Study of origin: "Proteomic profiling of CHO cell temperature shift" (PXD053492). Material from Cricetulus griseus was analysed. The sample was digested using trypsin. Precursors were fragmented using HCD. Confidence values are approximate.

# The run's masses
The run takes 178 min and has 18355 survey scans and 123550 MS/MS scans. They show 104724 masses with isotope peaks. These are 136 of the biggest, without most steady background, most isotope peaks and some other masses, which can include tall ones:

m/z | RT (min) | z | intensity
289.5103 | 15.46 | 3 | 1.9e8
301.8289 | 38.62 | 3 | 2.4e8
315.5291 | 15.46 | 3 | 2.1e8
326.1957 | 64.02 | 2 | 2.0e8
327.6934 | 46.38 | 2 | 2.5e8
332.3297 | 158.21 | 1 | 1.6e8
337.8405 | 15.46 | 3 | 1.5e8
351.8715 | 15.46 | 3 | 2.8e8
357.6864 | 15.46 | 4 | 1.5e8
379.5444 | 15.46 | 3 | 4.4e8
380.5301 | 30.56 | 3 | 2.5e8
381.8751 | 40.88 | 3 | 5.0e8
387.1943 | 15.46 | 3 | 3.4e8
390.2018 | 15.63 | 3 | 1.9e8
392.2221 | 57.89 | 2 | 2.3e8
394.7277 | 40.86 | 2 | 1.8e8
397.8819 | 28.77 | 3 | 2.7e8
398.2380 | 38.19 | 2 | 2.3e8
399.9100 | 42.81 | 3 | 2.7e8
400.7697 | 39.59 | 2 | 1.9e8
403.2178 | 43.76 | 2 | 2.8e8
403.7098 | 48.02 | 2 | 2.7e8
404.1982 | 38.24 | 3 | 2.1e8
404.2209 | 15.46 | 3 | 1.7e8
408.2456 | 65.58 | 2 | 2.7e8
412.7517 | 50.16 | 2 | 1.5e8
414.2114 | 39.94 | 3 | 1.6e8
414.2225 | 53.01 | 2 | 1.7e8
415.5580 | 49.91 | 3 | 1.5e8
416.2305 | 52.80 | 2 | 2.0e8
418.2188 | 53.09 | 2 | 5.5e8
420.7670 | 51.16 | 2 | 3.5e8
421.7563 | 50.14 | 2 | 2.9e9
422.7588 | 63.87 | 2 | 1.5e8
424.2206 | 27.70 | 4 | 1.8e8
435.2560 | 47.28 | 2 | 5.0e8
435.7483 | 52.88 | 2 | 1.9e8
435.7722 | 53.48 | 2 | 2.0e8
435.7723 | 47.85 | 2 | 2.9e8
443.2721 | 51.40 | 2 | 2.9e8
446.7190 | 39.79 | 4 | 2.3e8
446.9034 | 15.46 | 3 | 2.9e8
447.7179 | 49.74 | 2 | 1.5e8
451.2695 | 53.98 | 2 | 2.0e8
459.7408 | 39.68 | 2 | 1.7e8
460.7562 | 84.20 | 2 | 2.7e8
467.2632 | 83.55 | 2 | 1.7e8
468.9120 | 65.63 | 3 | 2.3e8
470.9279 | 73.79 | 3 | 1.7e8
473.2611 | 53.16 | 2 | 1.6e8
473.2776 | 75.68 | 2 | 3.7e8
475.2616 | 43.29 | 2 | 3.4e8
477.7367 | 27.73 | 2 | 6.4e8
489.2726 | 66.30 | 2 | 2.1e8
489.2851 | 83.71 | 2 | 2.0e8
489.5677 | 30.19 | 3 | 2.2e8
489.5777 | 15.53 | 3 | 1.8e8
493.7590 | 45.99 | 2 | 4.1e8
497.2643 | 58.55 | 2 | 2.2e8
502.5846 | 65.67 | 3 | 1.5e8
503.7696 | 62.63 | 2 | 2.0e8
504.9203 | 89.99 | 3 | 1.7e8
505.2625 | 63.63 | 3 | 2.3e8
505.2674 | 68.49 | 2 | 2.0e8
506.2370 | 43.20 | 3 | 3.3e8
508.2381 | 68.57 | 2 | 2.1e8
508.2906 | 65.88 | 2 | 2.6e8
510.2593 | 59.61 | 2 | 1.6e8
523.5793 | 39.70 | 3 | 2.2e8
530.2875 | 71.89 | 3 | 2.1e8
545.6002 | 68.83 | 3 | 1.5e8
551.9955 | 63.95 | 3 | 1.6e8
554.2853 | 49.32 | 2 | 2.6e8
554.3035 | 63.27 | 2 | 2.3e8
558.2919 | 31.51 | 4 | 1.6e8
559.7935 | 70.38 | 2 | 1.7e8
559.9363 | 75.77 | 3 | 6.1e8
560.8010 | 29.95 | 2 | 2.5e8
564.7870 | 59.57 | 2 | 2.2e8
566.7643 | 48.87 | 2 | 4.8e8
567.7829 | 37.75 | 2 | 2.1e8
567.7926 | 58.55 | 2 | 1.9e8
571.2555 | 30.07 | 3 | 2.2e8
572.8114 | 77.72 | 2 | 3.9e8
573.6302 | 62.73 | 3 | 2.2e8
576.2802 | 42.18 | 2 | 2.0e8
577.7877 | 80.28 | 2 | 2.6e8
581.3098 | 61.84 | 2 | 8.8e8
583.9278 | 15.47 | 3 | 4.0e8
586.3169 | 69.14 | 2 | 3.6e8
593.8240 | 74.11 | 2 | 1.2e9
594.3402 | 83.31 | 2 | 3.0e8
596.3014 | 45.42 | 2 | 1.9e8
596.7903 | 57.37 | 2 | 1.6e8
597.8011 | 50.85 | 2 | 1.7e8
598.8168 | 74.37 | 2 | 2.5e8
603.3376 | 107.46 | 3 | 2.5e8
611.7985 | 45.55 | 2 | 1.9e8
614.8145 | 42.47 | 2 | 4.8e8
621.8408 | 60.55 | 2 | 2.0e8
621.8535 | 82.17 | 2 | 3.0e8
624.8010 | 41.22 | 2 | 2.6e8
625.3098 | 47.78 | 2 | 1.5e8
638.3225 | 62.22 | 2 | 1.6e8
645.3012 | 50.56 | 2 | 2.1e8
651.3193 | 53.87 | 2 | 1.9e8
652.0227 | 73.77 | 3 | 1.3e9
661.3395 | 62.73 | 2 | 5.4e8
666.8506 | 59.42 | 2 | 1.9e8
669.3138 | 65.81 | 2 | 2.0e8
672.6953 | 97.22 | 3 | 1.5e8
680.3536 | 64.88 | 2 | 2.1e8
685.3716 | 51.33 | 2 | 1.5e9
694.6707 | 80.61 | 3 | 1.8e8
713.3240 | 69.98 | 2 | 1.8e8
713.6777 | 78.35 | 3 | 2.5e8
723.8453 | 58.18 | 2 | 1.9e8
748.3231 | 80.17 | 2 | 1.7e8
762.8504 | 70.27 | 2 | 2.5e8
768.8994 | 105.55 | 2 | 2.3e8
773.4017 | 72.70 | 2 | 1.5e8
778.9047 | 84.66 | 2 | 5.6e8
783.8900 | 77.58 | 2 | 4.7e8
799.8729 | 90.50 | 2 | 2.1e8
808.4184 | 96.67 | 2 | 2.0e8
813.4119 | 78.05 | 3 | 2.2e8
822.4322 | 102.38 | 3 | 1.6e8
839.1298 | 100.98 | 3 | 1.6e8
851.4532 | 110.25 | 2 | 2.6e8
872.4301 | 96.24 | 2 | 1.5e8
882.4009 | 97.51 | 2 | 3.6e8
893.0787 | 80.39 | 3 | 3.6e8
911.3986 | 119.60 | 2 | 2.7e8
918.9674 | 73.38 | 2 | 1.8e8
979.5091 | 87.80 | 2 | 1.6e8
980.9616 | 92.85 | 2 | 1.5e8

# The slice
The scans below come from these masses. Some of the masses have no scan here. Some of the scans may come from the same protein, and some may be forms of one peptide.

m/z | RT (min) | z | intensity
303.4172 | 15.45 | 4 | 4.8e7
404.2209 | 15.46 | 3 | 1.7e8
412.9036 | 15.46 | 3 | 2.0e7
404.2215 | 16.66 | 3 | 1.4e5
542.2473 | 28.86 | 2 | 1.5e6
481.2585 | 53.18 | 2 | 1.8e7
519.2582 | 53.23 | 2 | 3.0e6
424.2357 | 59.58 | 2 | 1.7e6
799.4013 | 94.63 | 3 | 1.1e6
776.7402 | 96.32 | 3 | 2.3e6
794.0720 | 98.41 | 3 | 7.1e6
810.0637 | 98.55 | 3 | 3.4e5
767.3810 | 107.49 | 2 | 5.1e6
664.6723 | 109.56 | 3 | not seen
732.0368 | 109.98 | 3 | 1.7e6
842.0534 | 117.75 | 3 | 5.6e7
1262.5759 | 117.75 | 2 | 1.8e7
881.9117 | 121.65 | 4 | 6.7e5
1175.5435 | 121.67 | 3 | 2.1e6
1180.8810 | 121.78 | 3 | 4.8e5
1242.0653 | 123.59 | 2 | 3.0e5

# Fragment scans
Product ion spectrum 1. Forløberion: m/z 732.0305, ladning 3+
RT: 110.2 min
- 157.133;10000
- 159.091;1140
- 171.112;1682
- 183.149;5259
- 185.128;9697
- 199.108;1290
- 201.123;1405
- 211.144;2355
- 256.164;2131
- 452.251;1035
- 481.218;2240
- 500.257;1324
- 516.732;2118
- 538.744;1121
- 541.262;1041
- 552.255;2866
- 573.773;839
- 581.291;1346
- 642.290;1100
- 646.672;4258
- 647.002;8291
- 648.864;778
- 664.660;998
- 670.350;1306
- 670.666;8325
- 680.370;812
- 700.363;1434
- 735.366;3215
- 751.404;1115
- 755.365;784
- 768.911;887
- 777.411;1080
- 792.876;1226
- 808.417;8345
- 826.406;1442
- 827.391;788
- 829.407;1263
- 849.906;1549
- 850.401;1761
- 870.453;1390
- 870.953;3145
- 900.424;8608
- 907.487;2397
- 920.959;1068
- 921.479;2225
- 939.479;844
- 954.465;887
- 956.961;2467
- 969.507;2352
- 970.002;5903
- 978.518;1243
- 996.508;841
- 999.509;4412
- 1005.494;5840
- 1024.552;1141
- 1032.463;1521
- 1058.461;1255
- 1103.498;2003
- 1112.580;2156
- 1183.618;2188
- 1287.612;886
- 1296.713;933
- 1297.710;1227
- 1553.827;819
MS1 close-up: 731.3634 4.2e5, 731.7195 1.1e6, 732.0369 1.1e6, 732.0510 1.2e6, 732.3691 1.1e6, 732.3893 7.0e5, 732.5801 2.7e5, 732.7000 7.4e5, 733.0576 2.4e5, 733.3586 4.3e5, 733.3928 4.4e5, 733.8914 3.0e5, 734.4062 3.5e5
Annotated peaks: 157.133 = a2, 185.128 = b2, 452.251 = y4, 541.262 = int PITND, 581.291 = y5, 670.666 = y20^3, 680.370 = y6, 735.366 = y15^2, 751.404 = y7, 792.876 = y16^2, 808.417 = y8, 849.906 = y17^2, 850.401 = y17^2 M+1, 900.424 = y18^2, 907.487 = y9, 956.961 = y19^2, 978.518 = y10, 1005.494 = y20^2, 1287.612 = b13
Best hit: LAPITNDPTEAAAVGAVEASFK with a sodium ion in place of a proton (+21.982 Da) (unlocalised) (fairly confident, 90%)
Protein: Pyruvate kinase (Pkm, A0A9J7K853)

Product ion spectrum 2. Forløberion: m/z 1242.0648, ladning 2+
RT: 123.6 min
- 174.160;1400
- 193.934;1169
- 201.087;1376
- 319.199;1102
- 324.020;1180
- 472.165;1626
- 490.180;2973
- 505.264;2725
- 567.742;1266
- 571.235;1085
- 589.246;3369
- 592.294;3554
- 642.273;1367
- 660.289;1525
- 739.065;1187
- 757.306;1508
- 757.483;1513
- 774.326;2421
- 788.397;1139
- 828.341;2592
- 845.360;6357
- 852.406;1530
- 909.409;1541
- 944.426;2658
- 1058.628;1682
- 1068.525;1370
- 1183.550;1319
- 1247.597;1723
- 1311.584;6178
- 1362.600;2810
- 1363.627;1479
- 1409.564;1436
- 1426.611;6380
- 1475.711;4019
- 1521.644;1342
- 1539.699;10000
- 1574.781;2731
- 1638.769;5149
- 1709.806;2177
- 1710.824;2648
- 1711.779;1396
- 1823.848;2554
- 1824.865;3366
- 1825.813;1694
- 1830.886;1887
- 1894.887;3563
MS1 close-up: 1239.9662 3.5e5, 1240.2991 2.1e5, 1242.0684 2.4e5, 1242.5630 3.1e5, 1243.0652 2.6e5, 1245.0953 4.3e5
Annotated peaks: 201.087 = b2, 319.199 = y3, 472.165 = b5-H2O, 490.180 = b5, 505.264 = y5, 571.235 = b6-H2O, 589.246 = b6, 592.294 = y6, 642.273 = b7-H2O, 660.289 = b7, 757.306 = b8-NH3, 774.326 = b8, 828.341 = b9-NH3, 845.360 = b9, 852.406 = y8, 944.426 = b10, 1068.525 = y10, 1183.550 = y11, 1247.597 = y13-CH4SO, 1311.584 = y13, 1409.564 = y14-NH3, 1426.611 = y14, 1475.711 = y15-CH4SO, 1539.699 = y15, 1574.781 = y16-CH4SO, 1638.769 = y16, 1709.806 = y17, 1710.824 = y17 M+1, 1823.848 = y18, 1824.865 = y18 M+1, 1830.886 = y19-CH4SO, 1894.887 = y19
Best hit: AESSDVANAVLDGADCIM(+15.99)LSGETAK (confident, 99%)
Protein: Pyruvate kinase (Pkm, A0A9J7K853)

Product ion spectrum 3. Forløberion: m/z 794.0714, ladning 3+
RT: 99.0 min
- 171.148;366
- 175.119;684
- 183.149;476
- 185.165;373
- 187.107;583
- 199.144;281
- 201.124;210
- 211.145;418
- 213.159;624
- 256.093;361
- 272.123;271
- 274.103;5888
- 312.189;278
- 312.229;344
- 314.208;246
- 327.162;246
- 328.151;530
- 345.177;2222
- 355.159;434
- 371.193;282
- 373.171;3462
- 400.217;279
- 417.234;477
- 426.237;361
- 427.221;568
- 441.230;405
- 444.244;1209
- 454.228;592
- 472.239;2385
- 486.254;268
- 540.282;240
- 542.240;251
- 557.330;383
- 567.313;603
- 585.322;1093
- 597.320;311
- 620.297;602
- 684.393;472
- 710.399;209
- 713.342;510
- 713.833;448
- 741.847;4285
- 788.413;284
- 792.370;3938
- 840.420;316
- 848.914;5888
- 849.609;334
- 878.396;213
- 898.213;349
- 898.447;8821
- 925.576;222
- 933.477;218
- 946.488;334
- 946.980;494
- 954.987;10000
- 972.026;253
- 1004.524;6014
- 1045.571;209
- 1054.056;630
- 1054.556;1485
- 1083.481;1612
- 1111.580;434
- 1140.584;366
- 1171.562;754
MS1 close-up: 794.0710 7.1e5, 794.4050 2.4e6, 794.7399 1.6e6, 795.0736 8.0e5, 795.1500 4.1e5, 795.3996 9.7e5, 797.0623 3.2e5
Annotated peaks: 171.148 = int VV-CO, 175.119 = y1, 185.165 = int VI-CO, 199.144 = int VV, 213.159 = int VI, 256.093 = b3-H2O, 272.123 = int GDV, 274.103 = b3, 312.229 = int VVI, 314.208 = int VLT, 345.177 = a4, 355.159 = b4-H2O, 371.193 = int GDVV, 373.171 = b4, 444.244 = a5, 454.228 = b5-H2O, 472.239 = b5, 557.330 = a6, 567.313 = b6-H2O, 585.322 = b6, 620.297 = y11^2, 684.393 = b7, 713.342 = y12^2, 741.847 = y13^2, 792.370 = y14^2, 848.914 = y15^2, 898.447 = y16^2, 954.987 = y17^2, 1004.524 = y18^2, 1054.056 = y19^2, 1054.556 = y19^2 M+1, 1083.481 = y10, 1111.580 = y20^2
Best hit: TGDVVIVLTGWRPGSGYTNTMR (confident, 99%)
Protein: Pyruvate kinase (Pkm, A0A9J7K853)

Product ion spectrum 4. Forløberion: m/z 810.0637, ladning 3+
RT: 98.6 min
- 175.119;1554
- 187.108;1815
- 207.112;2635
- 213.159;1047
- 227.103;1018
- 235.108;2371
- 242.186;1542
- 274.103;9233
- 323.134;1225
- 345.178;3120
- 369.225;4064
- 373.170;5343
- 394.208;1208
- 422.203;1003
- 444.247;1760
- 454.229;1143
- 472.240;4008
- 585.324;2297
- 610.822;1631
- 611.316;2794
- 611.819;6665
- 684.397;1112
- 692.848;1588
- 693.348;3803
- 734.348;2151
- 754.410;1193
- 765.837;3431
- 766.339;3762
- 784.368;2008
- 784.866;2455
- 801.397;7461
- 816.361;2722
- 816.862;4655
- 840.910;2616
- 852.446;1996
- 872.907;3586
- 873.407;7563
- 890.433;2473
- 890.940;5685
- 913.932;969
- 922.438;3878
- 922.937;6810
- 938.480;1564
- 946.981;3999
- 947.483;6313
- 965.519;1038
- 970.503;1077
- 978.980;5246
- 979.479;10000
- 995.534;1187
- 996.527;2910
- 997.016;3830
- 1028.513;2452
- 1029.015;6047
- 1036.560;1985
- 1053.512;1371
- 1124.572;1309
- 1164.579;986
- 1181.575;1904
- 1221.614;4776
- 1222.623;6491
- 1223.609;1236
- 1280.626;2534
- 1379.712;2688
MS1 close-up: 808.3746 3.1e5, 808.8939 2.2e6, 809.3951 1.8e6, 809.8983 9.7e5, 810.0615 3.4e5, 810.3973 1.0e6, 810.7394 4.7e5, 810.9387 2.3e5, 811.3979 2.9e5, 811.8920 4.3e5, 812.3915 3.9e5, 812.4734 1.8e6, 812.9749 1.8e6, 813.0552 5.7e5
Annotated peaks: 175.119 = y1, 274.103 = b3, 345.178 = a4, 373.170 = b4, 444.247 = a5, 454.229 = b5-H2O, 472.240 = b5, 585.324 = b6, 684.397 = b7, 765.837 = y13^2, 766.339 = y13^2 M+1, 784.368 = y14-CH4SO^2, 784.866 = y14-CH4SO^2 M+1, 816.361 = y14^2, 816.862 = y14^2 M+1, 840.910 = y15-CH4SO^2, 872.907 = y15^2, 913.932 = y16-NH3^2, 922.438 = y16^2, 922.937 = y16^2 M+1, 946.981 = y17-CH4SO^2, 947.483 = y17-CH4SO^2 M+1, 978.980 = y17^2, 979.479 = y17^2 M+1, 1028.513 = y18^2
Best hit: TGDVVIVLTGW(+31.99)RPGSGYTNTM(+15.99)R (doubtful, 25%); else TGDVVIVLTGW(+31.99)RP(+15.99)GSGYTNTMR (doubtful, 10%)
The doubt is over which residue is modified.
Protein: Pyruvate kinase (Pkm, A0A9J7K853), if the peptide is right

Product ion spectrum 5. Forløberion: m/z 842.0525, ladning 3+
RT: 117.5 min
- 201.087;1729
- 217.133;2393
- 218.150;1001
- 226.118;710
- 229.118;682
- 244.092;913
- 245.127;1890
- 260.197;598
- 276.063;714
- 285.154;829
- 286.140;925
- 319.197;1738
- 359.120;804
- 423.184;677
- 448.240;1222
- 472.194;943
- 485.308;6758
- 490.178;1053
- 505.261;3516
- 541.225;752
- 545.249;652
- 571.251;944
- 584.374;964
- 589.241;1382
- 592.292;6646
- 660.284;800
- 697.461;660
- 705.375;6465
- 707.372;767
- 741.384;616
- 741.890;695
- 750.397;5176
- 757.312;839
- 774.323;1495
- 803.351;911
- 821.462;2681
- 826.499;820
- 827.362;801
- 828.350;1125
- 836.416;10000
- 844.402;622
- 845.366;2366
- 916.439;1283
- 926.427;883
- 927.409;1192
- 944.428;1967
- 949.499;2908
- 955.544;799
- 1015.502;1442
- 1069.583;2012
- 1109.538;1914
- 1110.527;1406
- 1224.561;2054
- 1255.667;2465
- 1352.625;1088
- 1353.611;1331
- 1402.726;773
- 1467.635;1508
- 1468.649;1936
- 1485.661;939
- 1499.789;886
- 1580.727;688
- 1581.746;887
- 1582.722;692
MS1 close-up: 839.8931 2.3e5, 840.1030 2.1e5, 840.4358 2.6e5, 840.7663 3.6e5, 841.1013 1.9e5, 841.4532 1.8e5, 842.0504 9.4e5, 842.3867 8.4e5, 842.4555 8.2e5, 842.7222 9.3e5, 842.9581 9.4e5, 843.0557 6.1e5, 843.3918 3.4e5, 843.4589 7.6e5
Compared with scan 2, this peptide measures about 41.02 Da heavier. The peaks in common include scan 2's b6, b7, b8, b9, b10, y3, y5 and y6. Shifted by that mass: that scan's y10 to 1109.538, y11 to 1224.561, y13 to 1352.625, y14 to 1467.635, y15 to 1580.727.
Annotated peaks: 201.087 = b2, 218.150 = y2, 229.118 = int LD, 244.092 = int DGA, 276.063 = int DC(+57.02), 285.154 = int VAN, 286.140 = int DVA, 319.197 = y3, 359.120 = int DGAD, 448.240 = y4, 490.178 = b5, 505.261 = y5, 589.241 = b6, 592.292 = y6, 660.284 = b7, 705.375 = y7, 774.323 = b8, 827.362 = b9-H2O, 836.416 = y8, 845.366 = b9, 916.439 = a10, 926.427 = b10-H2O, 927.409 = b10-NH3, 944.428 = b10, 949.499 = y9, 1109.538 = y10, 1224.561 = y11, 1352.625 = y13, 1467.635 = y14, 1468.649 = y14 M+1, 1580.727 = y15
Best hit: AESSDVANAVLDGADC(+57.02)IMLSGETAK (confident, 99%)
Protein: Pyruvate kinase (Pkm, A0A9J7K853)
Probably mixed in: ALPFWNEEIVPQIK, charge 2, m/z 842.46; its peaks: 260.197 = y2, 485.308 = y4, 584.374 = y5, 697.461 = y6, 826.499 = y7, 955.544 = y8, 1069.583 = y9, 1255.667 = y10, 1402.726 = y11, 1499.789 = y12

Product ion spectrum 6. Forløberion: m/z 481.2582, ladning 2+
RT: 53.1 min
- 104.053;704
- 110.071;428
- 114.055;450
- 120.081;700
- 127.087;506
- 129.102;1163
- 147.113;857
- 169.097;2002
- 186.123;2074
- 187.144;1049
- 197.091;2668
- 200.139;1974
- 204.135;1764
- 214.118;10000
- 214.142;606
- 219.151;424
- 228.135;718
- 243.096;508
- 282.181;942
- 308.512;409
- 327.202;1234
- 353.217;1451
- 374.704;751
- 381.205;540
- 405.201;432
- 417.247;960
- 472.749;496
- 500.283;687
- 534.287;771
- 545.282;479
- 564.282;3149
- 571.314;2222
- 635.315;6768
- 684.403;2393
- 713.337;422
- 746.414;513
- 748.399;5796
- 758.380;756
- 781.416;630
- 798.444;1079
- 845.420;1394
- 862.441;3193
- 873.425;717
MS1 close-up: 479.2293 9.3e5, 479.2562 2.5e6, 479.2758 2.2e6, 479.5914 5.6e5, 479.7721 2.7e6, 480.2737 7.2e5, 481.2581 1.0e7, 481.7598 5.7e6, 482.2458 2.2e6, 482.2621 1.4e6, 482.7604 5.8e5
Annotated peaks: 104.053 = Imm-M, 129.102 = y1-H2O, 147.113 = y1, 186.123 = a2, 197.091 = b2-NH3, 200.139 = int NL-CO, 204.135 = y2, 214.118 = b2, 228.135 = int NL, 327.202 = b3, 374.704 = y7^2, 417.247 = y4, 472.749 = precursor-NH3^2, 500.283 = y5-CH4SO, 545.282 = b5, 564.282 = y5, 635.315 = y6, 684.403 = y7-CH4SO, 748.399 = y7, 758.380 = b7, 798.444 = y8-CH4SO, 845.420 = y8-NH3, 862.441 = y8
Best hit: VNLAM(+15.99)NVGK (confident, 99%)
Protein: Pyruvate kinase (Pkm, A0A9J7K853)

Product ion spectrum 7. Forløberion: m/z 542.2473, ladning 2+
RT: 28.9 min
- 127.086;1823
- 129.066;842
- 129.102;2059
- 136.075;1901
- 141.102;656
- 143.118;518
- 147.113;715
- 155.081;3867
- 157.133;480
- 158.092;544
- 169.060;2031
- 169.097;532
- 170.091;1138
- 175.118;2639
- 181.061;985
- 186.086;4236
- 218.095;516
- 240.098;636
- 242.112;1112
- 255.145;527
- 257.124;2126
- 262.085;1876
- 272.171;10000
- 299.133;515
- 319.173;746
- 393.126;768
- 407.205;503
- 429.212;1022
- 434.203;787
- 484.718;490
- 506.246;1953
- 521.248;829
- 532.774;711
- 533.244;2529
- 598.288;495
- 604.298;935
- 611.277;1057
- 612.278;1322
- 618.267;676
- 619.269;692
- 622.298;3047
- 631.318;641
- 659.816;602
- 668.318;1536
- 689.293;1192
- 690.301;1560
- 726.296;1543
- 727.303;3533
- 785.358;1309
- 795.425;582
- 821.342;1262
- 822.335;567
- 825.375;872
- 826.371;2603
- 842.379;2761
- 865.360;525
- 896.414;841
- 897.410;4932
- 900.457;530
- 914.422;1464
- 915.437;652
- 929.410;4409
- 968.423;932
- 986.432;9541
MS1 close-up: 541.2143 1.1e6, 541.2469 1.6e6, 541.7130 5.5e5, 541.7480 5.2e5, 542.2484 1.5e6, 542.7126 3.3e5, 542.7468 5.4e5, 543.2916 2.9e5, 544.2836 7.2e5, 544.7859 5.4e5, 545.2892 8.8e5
Annotated peaks: 127.086 = a2, 136.075 = Imm-Y, 155.081 = b2, 158.092 = y1-NH3, 175.118 = y1, 242.112 = b3, 299.133 = b4, 407.205 = y3, 484.718 = y9-H2O^2, 521.248 = y4, 533.244 = precursor-H2O^2, 622.298 = y5, 785.358 = y6, 842.379 = y7, 929.410 = y8, 968.423 = y9-H2O, 986.432 = y9
Best hit: PGSGYTNTMR (confident, 99%)
Protein: Pyruvate kinase (Pkm, A0A9J7K853)

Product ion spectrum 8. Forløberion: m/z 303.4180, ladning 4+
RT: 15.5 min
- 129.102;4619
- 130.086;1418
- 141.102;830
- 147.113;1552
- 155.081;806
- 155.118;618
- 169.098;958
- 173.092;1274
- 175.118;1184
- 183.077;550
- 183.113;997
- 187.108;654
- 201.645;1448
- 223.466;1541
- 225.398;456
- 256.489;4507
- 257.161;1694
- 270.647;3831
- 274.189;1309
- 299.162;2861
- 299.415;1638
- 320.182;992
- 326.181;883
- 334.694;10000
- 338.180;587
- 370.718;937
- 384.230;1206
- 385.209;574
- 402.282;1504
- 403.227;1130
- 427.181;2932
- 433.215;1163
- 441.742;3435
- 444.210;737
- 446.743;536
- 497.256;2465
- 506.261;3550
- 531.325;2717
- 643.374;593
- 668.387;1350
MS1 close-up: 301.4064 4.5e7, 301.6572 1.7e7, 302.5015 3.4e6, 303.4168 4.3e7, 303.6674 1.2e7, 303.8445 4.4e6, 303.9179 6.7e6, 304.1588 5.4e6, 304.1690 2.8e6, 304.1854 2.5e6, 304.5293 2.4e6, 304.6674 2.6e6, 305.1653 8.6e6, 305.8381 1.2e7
Annotated peaks: 129.102 = y1-H2O, 130.086 = y1-NH3, 147.113 = y1, 183.113 = b2-NH3, 201.645 = y3^2, 223.466 = y5^3, 256.489 = y6^3, 257.161 = y4-H2O^2, 299.162 = precursor-NH3^4, 299.415 = precursor-NH3^4 M+1, 326.181 = y5-NH3^2, 334.694 = y5^2, 384.230 = y6^2, 402.282 = y3, 427.181 = b4-NH3, 441.742 = y7^2, 444.210 = b4, 497.256 = y8-H2O^2, 506.261 = y8^2, 531.325 = y4, 668.387 = y5
Best hit: KAEDVHEVRK (confident, 99%)
Protein: Pyruvate kinase (Pkm, A0A9J7K853)

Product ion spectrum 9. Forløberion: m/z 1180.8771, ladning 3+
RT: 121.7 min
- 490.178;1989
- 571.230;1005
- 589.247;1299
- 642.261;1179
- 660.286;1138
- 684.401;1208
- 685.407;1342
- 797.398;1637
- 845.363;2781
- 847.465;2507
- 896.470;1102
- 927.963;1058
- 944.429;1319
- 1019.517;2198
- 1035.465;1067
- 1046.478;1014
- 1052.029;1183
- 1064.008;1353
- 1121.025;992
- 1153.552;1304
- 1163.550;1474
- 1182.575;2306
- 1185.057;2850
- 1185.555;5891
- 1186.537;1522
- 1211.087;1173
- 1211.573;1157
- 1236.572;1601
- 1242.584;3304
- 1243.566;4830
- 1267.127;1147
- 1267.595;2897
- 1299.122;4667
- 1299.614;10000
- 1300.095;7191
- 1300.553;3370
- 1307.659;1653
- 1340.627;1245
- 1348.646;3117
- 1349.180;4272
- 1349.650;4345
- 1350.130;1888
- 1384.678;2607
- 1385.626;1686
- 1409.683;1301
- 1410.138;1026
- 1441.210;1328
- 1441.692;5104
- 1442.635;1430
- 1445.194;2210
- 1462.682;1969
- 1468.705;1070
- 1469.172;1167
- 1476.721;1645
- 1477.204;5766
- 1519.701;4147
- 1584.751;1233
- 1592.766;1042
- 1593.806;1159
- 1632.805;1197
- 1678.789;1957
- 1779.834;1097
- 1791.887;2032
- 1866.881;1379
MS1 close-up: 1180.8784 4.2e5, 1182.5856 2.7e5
Relative to scan 2, the neutral mass is about 1057.49 Da heavier. Recurring here: scan 2's b5, b6, b7, b9 and b10.
Annotated peaks: 490.178 = b5, 571.230 = b6-H2O, 589.247 = b6, 642.261 = b7-H2O, 660.286 = b7, 684.401 = y6, 845.363 = b9, 847.465 = y7, 944.429 = b10, 1019.517 = y9, 1121.025 = y20^2, 1185.057 = y22^2, 1185.555 = y22^2 M+1, 1211.573 = b13-H2O, 1242.584 = y23^2, 1299.122 = y24^2, 1299.614 = y24^2 M+1, 1348.646 = y25^2, 1441.210 = y27^2, 1476.721 = y28^2, 1592.766 = y15
Best hit: AESSDVANAVLDGADC(+57.02)IM(+15.99)LSGETAKGDYPLEAVR (fairly confident, 90%)
Protein: Pyruvate kinase (Pkm, A0A9J7K853)

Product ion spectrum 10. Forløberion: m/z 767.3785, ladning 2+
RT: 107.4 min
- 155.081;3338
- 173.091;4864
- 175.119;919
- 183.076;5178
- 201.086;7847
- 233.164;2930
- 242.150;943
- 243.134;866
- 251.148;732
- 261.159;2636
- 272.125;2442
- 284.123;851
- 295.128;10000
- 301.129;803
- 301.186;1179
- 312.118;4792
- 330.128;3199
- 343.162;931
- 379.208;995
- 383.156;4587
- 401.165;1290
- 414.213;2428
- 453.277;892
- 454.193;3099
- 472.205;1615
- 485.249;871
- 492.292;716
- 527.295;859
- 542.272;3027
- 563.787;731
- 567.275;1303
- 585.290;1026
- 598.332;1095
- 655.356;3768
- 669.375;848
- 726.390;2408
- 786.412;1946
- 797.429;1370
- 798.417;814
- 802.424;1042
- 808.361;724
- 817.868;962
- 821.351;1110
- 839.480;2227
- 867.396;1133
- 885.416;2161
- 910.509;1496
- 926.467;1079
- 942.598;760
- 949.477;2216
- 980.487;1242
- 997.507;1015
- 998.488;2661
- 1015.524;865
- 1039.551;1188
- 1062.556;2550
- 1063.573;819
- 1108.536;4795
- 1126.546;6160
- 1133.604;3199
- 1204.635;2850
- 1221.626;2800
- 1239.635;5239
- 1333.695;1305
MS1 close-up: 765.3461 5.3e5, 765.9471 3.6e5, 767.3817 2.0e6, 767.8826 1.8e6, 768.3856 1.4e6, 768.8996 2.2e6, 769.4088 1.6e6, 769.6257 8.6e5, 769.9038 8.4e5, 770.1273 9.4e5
Annotated peaks: 173.091 = a2, 183.076 = b2-H2O, 201.086 = b2, 233.164 = int LF-CO, 242.150 = int LQ, 251.148 = int HL, 261.159 = int LF, 272.125 = int AEA, 295.128 = y2, 301.129 = int YH, 312.118 = b3-H2O, 330.128 = b3, 343.162 = int AEAA, 379.208 = int HLQ, 383.156 = b4-H2O, 401.165 = b4, 414.213 = int IYH, 454.193 = b5-H2O, 472.205 = b5, 485.249 = int AIYH, 492.292 = int HLQL, 527.295 = int IYHL, 542.272 = int YHLQ, 563.787 = b10^2, 567.275 = b6-H2O, 585.290 = b6, 786.412 = y6, 867.396 = b8-H2O, 885.416 = b8, 949.477 = y7, 980.487 = b9-H2O, 998.488 = b9, 1062.556 = y8, 1108.536 = b10-H2O, 1126.546 = b10, 1133.604 = y9, 1204.635 = y10, 1221.626 = b11-H2O, 1239.635 = b11, 1333.695 = y11
Best hit: EAEAAIYHLQLFE (confident, 99%)
Protein: Pyruvate kinase (Pkm, A0A9J7K853)

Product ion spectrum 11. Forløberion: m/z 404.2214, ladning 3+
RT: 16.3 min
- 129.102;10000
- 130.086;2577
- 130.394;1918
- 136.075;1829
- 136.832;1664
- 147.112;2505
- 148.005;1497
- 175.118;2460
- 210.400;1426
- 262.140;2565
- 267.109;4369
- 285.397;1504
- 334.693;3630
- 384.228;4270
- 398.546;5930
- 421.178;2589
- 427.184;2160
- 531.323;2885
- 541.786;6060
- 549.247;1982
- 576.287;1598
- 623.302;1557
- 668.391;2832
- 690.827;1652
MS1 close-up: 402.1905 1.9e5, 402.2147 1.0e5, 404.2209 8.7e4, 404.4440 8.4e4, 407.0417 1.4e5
Same neutral mass as scan 8, in a different charge state. Recurring here: that scan's y1, y4, y5, y5^2 and y6^2.
Annotated peaks: 129.102 = y1-H2O, 130.086 = y1-NH3, 147.112 = y1, 267.109 = int HE, 334.693 = y5^2, 384.228 = y6^2, 398.546 = precursor-NH3^3, 427.184 = b4-NH3, 531.323 = y4, 541.786 = y9^2, 668.391 = y5
Best hit: KAEDVHEVRK (confident, 99%)
Protein: Pyruvate kinase (Pkm, A0A9J7K853)

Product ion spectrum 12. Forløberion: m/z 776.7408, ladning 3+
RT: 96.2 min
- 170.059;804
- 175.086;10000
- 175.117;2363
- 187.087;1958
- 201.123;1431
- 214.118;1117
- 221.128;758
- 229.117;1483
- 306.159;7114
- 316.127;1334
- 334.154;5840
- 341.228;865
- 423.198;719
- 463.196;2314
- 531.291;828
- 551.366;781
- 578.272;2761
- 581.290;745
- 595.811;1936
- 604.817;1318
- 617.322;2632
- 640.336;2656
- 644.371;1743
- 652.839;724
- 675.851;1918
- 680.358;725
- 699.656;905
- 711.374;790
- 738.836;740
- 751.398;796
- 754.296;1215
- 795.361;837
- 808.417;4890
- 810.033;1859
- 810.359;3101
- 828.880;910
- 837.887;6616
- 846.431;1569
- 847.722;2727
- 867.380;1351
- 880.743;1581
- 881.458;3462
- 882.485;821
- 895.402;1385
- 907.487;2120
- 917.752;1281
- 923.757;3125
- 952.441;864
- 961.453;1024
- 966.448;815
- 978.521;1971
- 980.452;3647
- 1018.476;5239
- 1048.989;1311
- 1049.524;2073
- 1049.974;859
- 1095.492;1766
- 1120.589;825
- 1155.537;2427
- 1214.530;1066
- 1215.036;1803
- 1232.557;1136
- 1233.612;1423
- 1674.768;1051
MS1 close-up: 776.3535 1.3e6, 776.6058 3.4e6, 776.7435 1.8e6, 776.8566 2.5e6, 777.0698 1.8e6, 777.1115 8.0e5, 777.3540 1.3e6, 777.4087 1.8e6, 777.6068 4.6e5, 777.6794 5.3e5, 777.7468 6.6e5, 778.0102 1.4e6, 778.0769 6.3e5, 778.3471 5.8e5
Compared with scan 1, the neutral mass is about 134.13 Da heavier. Shared peaks include that scan's y5, y6, y7, y8 and y9.
Annotated peaks: 341.228 = b3, 531.291 = b10-H2O^2, 551.366 = b5, 581.290 = y5, 595.811 = b11-H2O^2, 604.817 = b11^2, 640.336 = b12^2, 675.851 = b13^2, 680.358 = y6, 711.374 = b14^2, 751.398 = y7, 808.417 = y8, 907.487 = y9, 978.521 = b9, 1120.589 = y12
Best hit: RLAPITNDPTEAAAVGAVEASFK (confident, 99%)
Protein: Pyruvate kinase (Pkm, A0A9J7K853)
Probably mixed in: FWEVISDEHGIDPTGTYHGDSDLQLDR, charge 4, m/z 776.36; its peaks: 175.117 = y1, 334.154 = b2, 463.196 = b3, 644.371 = y5, 846.431 = y7, 961.453 = y8, 1018.476 = y9, 1155.537 = y10, 1674.768 = y15

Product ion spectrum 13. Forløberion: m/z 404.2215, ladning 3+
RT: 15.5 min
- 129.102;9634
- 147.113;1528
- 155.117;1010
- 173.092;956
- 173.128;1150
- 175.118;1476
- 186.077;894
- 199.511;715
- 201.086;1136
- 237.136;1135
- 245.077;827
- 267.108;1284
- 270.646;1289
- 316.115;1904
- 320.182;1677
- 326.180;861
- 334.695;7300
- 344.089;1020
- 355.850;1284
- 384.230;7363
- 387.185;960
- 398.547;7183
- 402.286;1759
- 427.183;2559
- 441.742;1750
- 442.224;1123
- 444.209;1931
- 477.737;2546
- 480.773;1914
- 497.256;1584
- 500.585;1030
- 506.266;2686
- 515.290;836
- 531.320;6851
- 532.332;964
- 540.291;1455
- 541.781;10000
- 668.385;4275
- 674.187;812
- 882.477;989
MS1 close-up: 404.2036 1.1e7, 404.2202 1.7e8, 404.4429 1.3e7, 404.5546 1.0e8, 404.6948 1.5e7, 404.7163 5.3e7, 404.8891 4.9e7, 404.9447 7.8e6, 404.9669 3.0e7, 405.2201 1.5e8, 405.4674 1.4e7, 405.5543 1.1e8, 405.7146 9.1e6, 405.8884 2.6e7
The same neutral mass as scan 8, in a different charge state and at about the same time. The peaks in common include scan 8's y1, y3, y4, y5, y5^2, y6^2, y7^2 and y8^2.
Annotated peaks: 129.102 = y1-H2O, 147.113 = y1, 173.092 = int AE-CO, 201.086 = int AE, 237.136 = int VH, 245.077 = int ED, 267.108 = int HE, 316.115 = int AED, 326.180 = y5-NH3^2, 334.695 = y5^2, 384.230 = y6^2, 398.547 = precursor-NH3^3, 402.286 = y3, 427.183 = b4-NH3, 441.742 = y7^2, 444.209 = b4, 497.256 = y8-H2O^2, 506.266 = y8^2, 531.320 = y4, 541.781 = y9^2, 668.385 = y5, 882.477 = y7
Best hit: KAEDVHEVRK (confident, 99%)
Protein: Pyruvate kinase (Pkm, A0A9J7K853)

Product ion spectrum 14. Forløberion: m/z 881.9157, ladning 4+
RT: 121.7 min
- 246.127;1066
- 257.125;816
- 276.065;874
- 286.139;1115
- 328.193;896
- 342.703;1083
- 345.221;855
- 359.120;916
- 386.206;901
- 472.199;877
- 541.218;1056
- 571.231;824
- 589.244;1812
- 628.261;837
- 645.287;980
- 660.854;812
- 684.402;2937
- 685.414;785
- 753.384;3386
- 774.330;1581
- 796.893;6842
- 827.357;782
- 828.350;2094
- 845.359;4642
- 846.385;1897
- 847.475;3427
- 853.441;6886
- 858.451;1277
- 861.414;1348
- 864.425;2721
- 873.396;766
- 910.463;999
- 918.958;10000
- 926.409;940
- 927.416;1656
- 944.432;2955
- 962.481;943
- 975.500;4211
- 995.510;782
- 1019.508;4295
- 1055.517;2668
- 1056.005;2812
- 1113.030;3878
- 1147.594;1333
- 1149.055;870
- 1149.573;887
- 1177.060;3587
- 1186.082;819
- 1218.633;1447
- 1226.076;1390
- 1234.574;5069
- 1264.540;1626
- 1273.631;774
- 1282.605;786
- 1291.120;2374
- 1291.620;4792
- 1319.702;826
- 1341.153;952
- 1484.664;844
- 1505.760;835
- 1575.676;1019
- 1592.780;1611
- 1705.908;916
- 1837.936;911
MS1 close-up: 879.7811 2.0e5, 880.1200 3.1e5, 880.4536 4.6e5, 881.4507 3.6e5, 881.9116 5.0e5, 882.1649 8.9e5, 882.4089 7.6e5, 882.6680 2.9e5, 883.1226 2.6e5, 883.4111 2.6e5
Compared with scan 9, this peptide measures about 15.98 Da lighter. The peaks in common include scan 9's b6, b9, b10, y6, y7, y9 and y15. Shifted by that mass, divided by the ion's charge: scan 9's y20^2 to 1113.030, y22^2 to 1177.060, y23^2 to 1234.574, y24^2 to 1291.120.
Annotated peaks: 257.125 = int ANA, 276.065 = int DC(+57.02), 286.139 = int DVA, 328.193 = y3-NH3, 342.703 = y6^2, 345.221 = y3, 359.120 = int DGAD, 571.231 = b6-H2O, 589.244 = b6, 684.402 = y6, 753.384 = y14^2, 774.330 = b8, 796.893 = y15^2, 827.357 = b9-H2O, 828.350 = b9-NH3, 845.359 = b9, 847.475 = y7, 853.441 = y16^2, 910.463 = y17-NH3^2, 918.958 = y17^2, 926.409 = b10-H2O, 927.416 = b10-NH3, 944.432 = b10, 962.481 = y8, 975.500 = y18^2, 1019.508 = y9, 1055.517 = y19^2, 1113.030 = y20^2, 1147.594 = y10, 1177.060 = y22^2, 1218.633 = y11, 1226.076 = y23-NH3^2, 1234.574 = y23^2, 1282.605 = b14-H2O, 1291.120 = y24^2, 1291.620 = y24^2 M+1, 1319.702 = y12, 1505.760 = y14, 1575.676 = b16, 1592.780 = y15, 1705.908 = y16
Best hit: AESSDVANAVLDGADC(+57.02)IMLSGETAKGDYPLEAVR (confident, 99%)
Protein: Pyruvate kinase (Pkm, A0A9J7K853)

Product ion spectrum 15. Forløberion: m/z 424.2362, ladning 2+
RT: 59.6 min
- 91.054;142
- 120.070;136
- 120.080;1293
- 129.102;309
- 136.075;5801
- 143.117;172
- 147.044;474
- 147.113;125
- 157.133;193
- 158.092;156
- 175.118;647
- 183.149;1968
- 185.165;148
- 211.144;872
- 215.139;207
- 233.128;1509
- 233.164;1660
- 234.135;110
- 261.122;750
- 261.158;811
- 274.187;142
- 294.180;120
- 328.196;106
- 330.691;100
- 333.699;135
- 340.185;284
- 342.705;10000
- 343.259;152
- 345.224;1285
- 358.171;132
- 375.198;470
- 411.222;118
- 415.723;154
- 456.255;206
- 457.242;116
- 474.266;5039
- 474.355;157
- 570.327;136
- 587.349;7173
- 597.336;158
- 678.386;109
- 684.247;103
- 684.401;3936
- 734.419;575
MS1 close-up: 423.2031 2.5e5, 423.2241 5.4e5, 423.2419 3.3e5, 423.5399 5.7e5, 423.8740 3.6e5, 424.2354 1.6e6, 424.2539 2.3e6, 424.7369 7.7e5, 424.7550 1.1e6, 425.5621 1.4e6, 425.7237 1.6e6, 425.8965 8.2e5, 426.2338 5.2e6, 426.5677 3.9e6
Relative to scan 14, the neutral mass is about 2677.18 Da lighter. The peaks in common include scan 14's y3, y6 and y6^2.
Annotated peaks: 136.075 = Imm-Y, 158.092 = y1-NH3, 175.118 = y1, 183.149 = int PL-CO, 211.144 = int PL, 233.128 = a2, 261.122 = b2, 274.187 = y2, 294.180 = y5^2, 328.196 = y3-NH3, 333.699 = y6-H2O^2, 340.185 = int PLE, 342.705 = y6^2, 345.224 = y3, 411.222 = int PLEA, 415.723 = precursor-NH3^2, 456.255 = y4-H2O, 457.242 = y4-NH3, 474.266 = y4, 570.327 = y5-NH3, 587.349 = y5, 684.401 = y6
Best hit: YPLEAVR (confident, 99%)
Protein: Pyruvate kinase (Pkm, A0A9J7K853)

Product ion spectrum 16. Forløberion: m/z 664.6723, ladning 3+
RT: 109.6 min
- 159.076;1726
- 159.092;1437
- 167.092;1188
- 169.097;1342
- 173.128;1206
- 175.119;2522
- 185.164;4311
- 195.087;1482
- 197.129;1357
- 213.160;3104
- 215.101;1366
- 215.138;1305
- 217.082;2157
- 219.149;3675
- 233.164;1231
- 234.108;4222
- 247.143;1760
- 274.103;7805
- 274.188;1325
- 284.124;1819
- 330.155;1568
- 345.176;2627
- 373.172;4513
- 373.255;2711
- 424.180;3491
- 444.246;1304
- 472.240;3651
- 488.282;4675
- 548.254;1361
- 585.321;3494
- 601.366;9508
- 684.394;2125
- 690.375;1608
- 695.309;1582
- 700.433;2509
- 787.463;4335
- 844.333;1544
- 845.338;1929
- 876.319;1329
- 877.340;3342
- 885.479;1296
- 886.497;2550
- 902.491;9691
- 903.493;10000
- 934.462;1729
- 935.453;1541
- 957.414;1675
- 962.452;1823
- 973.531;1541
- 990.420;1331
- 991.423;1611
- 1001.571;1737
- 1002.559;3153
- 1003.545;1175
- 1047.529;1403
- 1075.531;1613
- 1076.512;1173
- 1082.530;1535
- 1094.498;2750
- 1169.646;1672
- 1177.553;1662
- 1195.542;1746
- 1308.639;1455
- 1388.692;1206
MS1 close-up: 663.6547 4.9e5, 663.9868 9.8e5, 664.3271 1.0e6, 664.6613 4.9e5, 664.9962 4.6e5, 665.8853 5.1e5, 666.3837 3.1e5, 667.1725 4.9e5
Against scan 3, the neutral mass is about 388.20 Da lighter. Recurring here: that scan's b3, b4, b5, b6 and b7.
Annotated peaks: 159.076 = b2, 159.092 = Imm-W, 217.082 = y2-NH3, 234.108 = y2, 274.103 = b3, 345.176 = a4, 373.172 = b4, 444.246 = a5, 472.240 = b5, 585.321 = b6, 684.394 = b7, 695.309 = y7, 1094.498 = y10, 1177.553 = y11-H2O, 1195.542 = y11, 1308.639 = y12
Best hit: TGDVVIVLTGWRPGSGYTN (confident, 99%)
Protein: Pyruvate kinase (Pkm, A0A9J7K853)

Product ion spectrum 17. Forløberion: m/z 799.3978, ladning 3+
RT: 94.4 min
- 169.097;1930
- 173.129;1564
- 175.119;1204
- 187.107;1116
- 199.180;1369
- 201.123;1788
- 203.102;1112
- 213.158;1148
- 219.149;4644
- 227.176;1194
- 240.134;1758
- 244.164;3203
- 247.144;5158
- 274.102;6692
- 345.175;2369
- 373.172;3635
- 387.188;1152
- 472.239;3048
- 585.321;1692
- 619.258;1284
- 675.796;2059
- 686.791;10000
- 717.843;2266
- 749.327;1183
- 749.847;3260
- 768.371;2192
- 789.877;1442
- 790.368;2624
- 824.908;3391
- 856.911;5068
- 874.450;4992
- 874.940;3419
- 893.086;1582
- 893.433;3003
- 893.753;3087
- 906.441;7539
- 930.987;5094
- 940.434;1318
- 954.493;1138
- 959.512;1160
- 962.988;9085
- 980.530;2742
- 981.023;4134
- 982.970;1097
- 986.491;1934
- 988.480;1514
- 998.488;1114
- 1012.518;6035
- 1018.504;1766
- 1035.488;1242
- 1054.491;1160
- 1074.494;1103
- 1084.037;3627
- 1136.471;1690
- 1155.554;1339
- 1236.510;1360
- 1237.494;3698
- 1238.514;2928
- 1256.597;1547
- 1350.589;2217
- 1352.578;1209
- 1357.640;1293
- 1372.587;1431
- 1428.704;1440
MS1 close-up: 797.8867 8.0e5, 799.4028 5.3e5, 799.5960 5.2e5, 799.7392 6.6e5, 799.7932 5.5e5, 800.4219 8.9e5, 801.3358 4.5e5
Compared with scan 3, the neutral mass is about 15.98 Da heavier. The peaks in common include scan 3's b3, b4, b5, b6 and y1. Shifted by that mass, divided by the ion's charge: scan 3's y13^2 to 749.847, y15^2 to 856.911, y16^2 to 906.441, y17^2 to 962.988, y18^2 to 1012.518.
Annotated peaks: 175.119 = y1, 203.102 = y3-H2O^2, 274.102 = b3, 345.175 = a4, 373.172 = b4, 472.239 = b5, 585.321 = b6, 717.843 = y13-CH4SO^2, 749.847 = y13^2, 824.908 = y15-CH4SO^2, 856.911 = y15^2, 874.450 = y16-CH4SO^2, 906.441 = y16^2, 930.987 = y17-CH4SO^2, 962.988 = y17^2, 1012.518 = y18^2, 1035.488 = y10-CH4SO
Best hit: TGDVVIVLTGWRPGSGYTNTM(+15.99)R (fairly confident, 90%)
Protein: Pyruvate kinase (Pkm, A0A9J7K853)

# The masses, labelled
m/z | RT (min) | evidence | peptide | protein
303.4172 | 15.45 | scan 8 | KAEDVHEVRK | Pkm
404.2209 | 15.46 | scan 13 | KAEDVHEVRK | Pkm
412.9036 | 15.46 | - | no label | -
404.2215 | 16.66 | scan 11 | KAEDVHEVRK | Pkm
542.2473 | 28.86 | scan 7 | PGSGYTNTMR | Pkm
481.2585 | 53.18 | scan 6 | VNLAM(+15.99)NVGK | Pkm
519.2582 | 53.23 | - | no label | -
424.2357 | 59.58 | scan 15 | YPLEAVR | Pkm
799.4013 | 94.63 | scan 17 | TGDVVIVLTGWRPGSGYTNTM(+15.99)R | Pkm
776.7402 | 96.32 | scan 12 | RLAPITNDPTEAAAVGAVEASFK | Pkm
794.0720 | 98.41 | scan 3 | TGDVVIVLTGWRPGSGYTNTMR | Pkm
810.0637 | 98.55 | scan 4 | TGDVVIVLTGW(+31.99)RPGSGYTNTM(+15.99)R (only a guess) | Pkm, if the peptide is right
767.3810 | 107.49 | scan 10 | EAEAAIYHLQLFE | Pkm
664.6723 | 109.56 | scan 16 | TGDVVIVLTGWRPGSGYTN | Pkm
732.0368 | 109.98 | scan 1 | LAPITNDPTEAAAVGAVEASFK, carrying a sodium ion in place of a proton (+21.982 Da) at an undetermined site | Pkm
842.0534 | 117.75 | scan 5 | AESSDVANAVLDGADC(+57.02)IMLSGETAK | Pkm
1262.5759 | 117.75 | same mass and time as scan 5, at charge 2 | AESSDVANAVLDGADC(+57.02)IMLSGETAK | Pkm
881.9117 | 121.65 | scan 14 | AESSDVANAVLDGADC(+57.02)IMLSGETAKGDYPLEAVR | Pkm
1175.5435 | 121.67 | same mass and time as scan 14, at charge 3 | AESSDVANAVLDGADC(+57.02)IMLSGETAKGDYPLEAVR | Pkm
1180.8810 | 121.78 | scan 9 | AESSDVANAVLDGADC(+57.02)IM(+15.99)LSGETAKGDYPLEAVR | Pkm
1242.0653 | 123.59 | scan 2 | AESSDVANAVLDGADCIM(+15.99)LSGETAK | Pkm

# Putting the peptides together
- Scans 1, 2, 3, 5, 6, 7, 8, 9, 10, 11, 12, 13, 14, 15, 16 and 17: 11 peptides of Pyruvate kinase (Pkm, A0A9J7K853). These scans cover residues 307-316, 403-436, 444-456, 460-482, 550-558 and 565-586 of its 591 residues. Scan 4 may belong here too.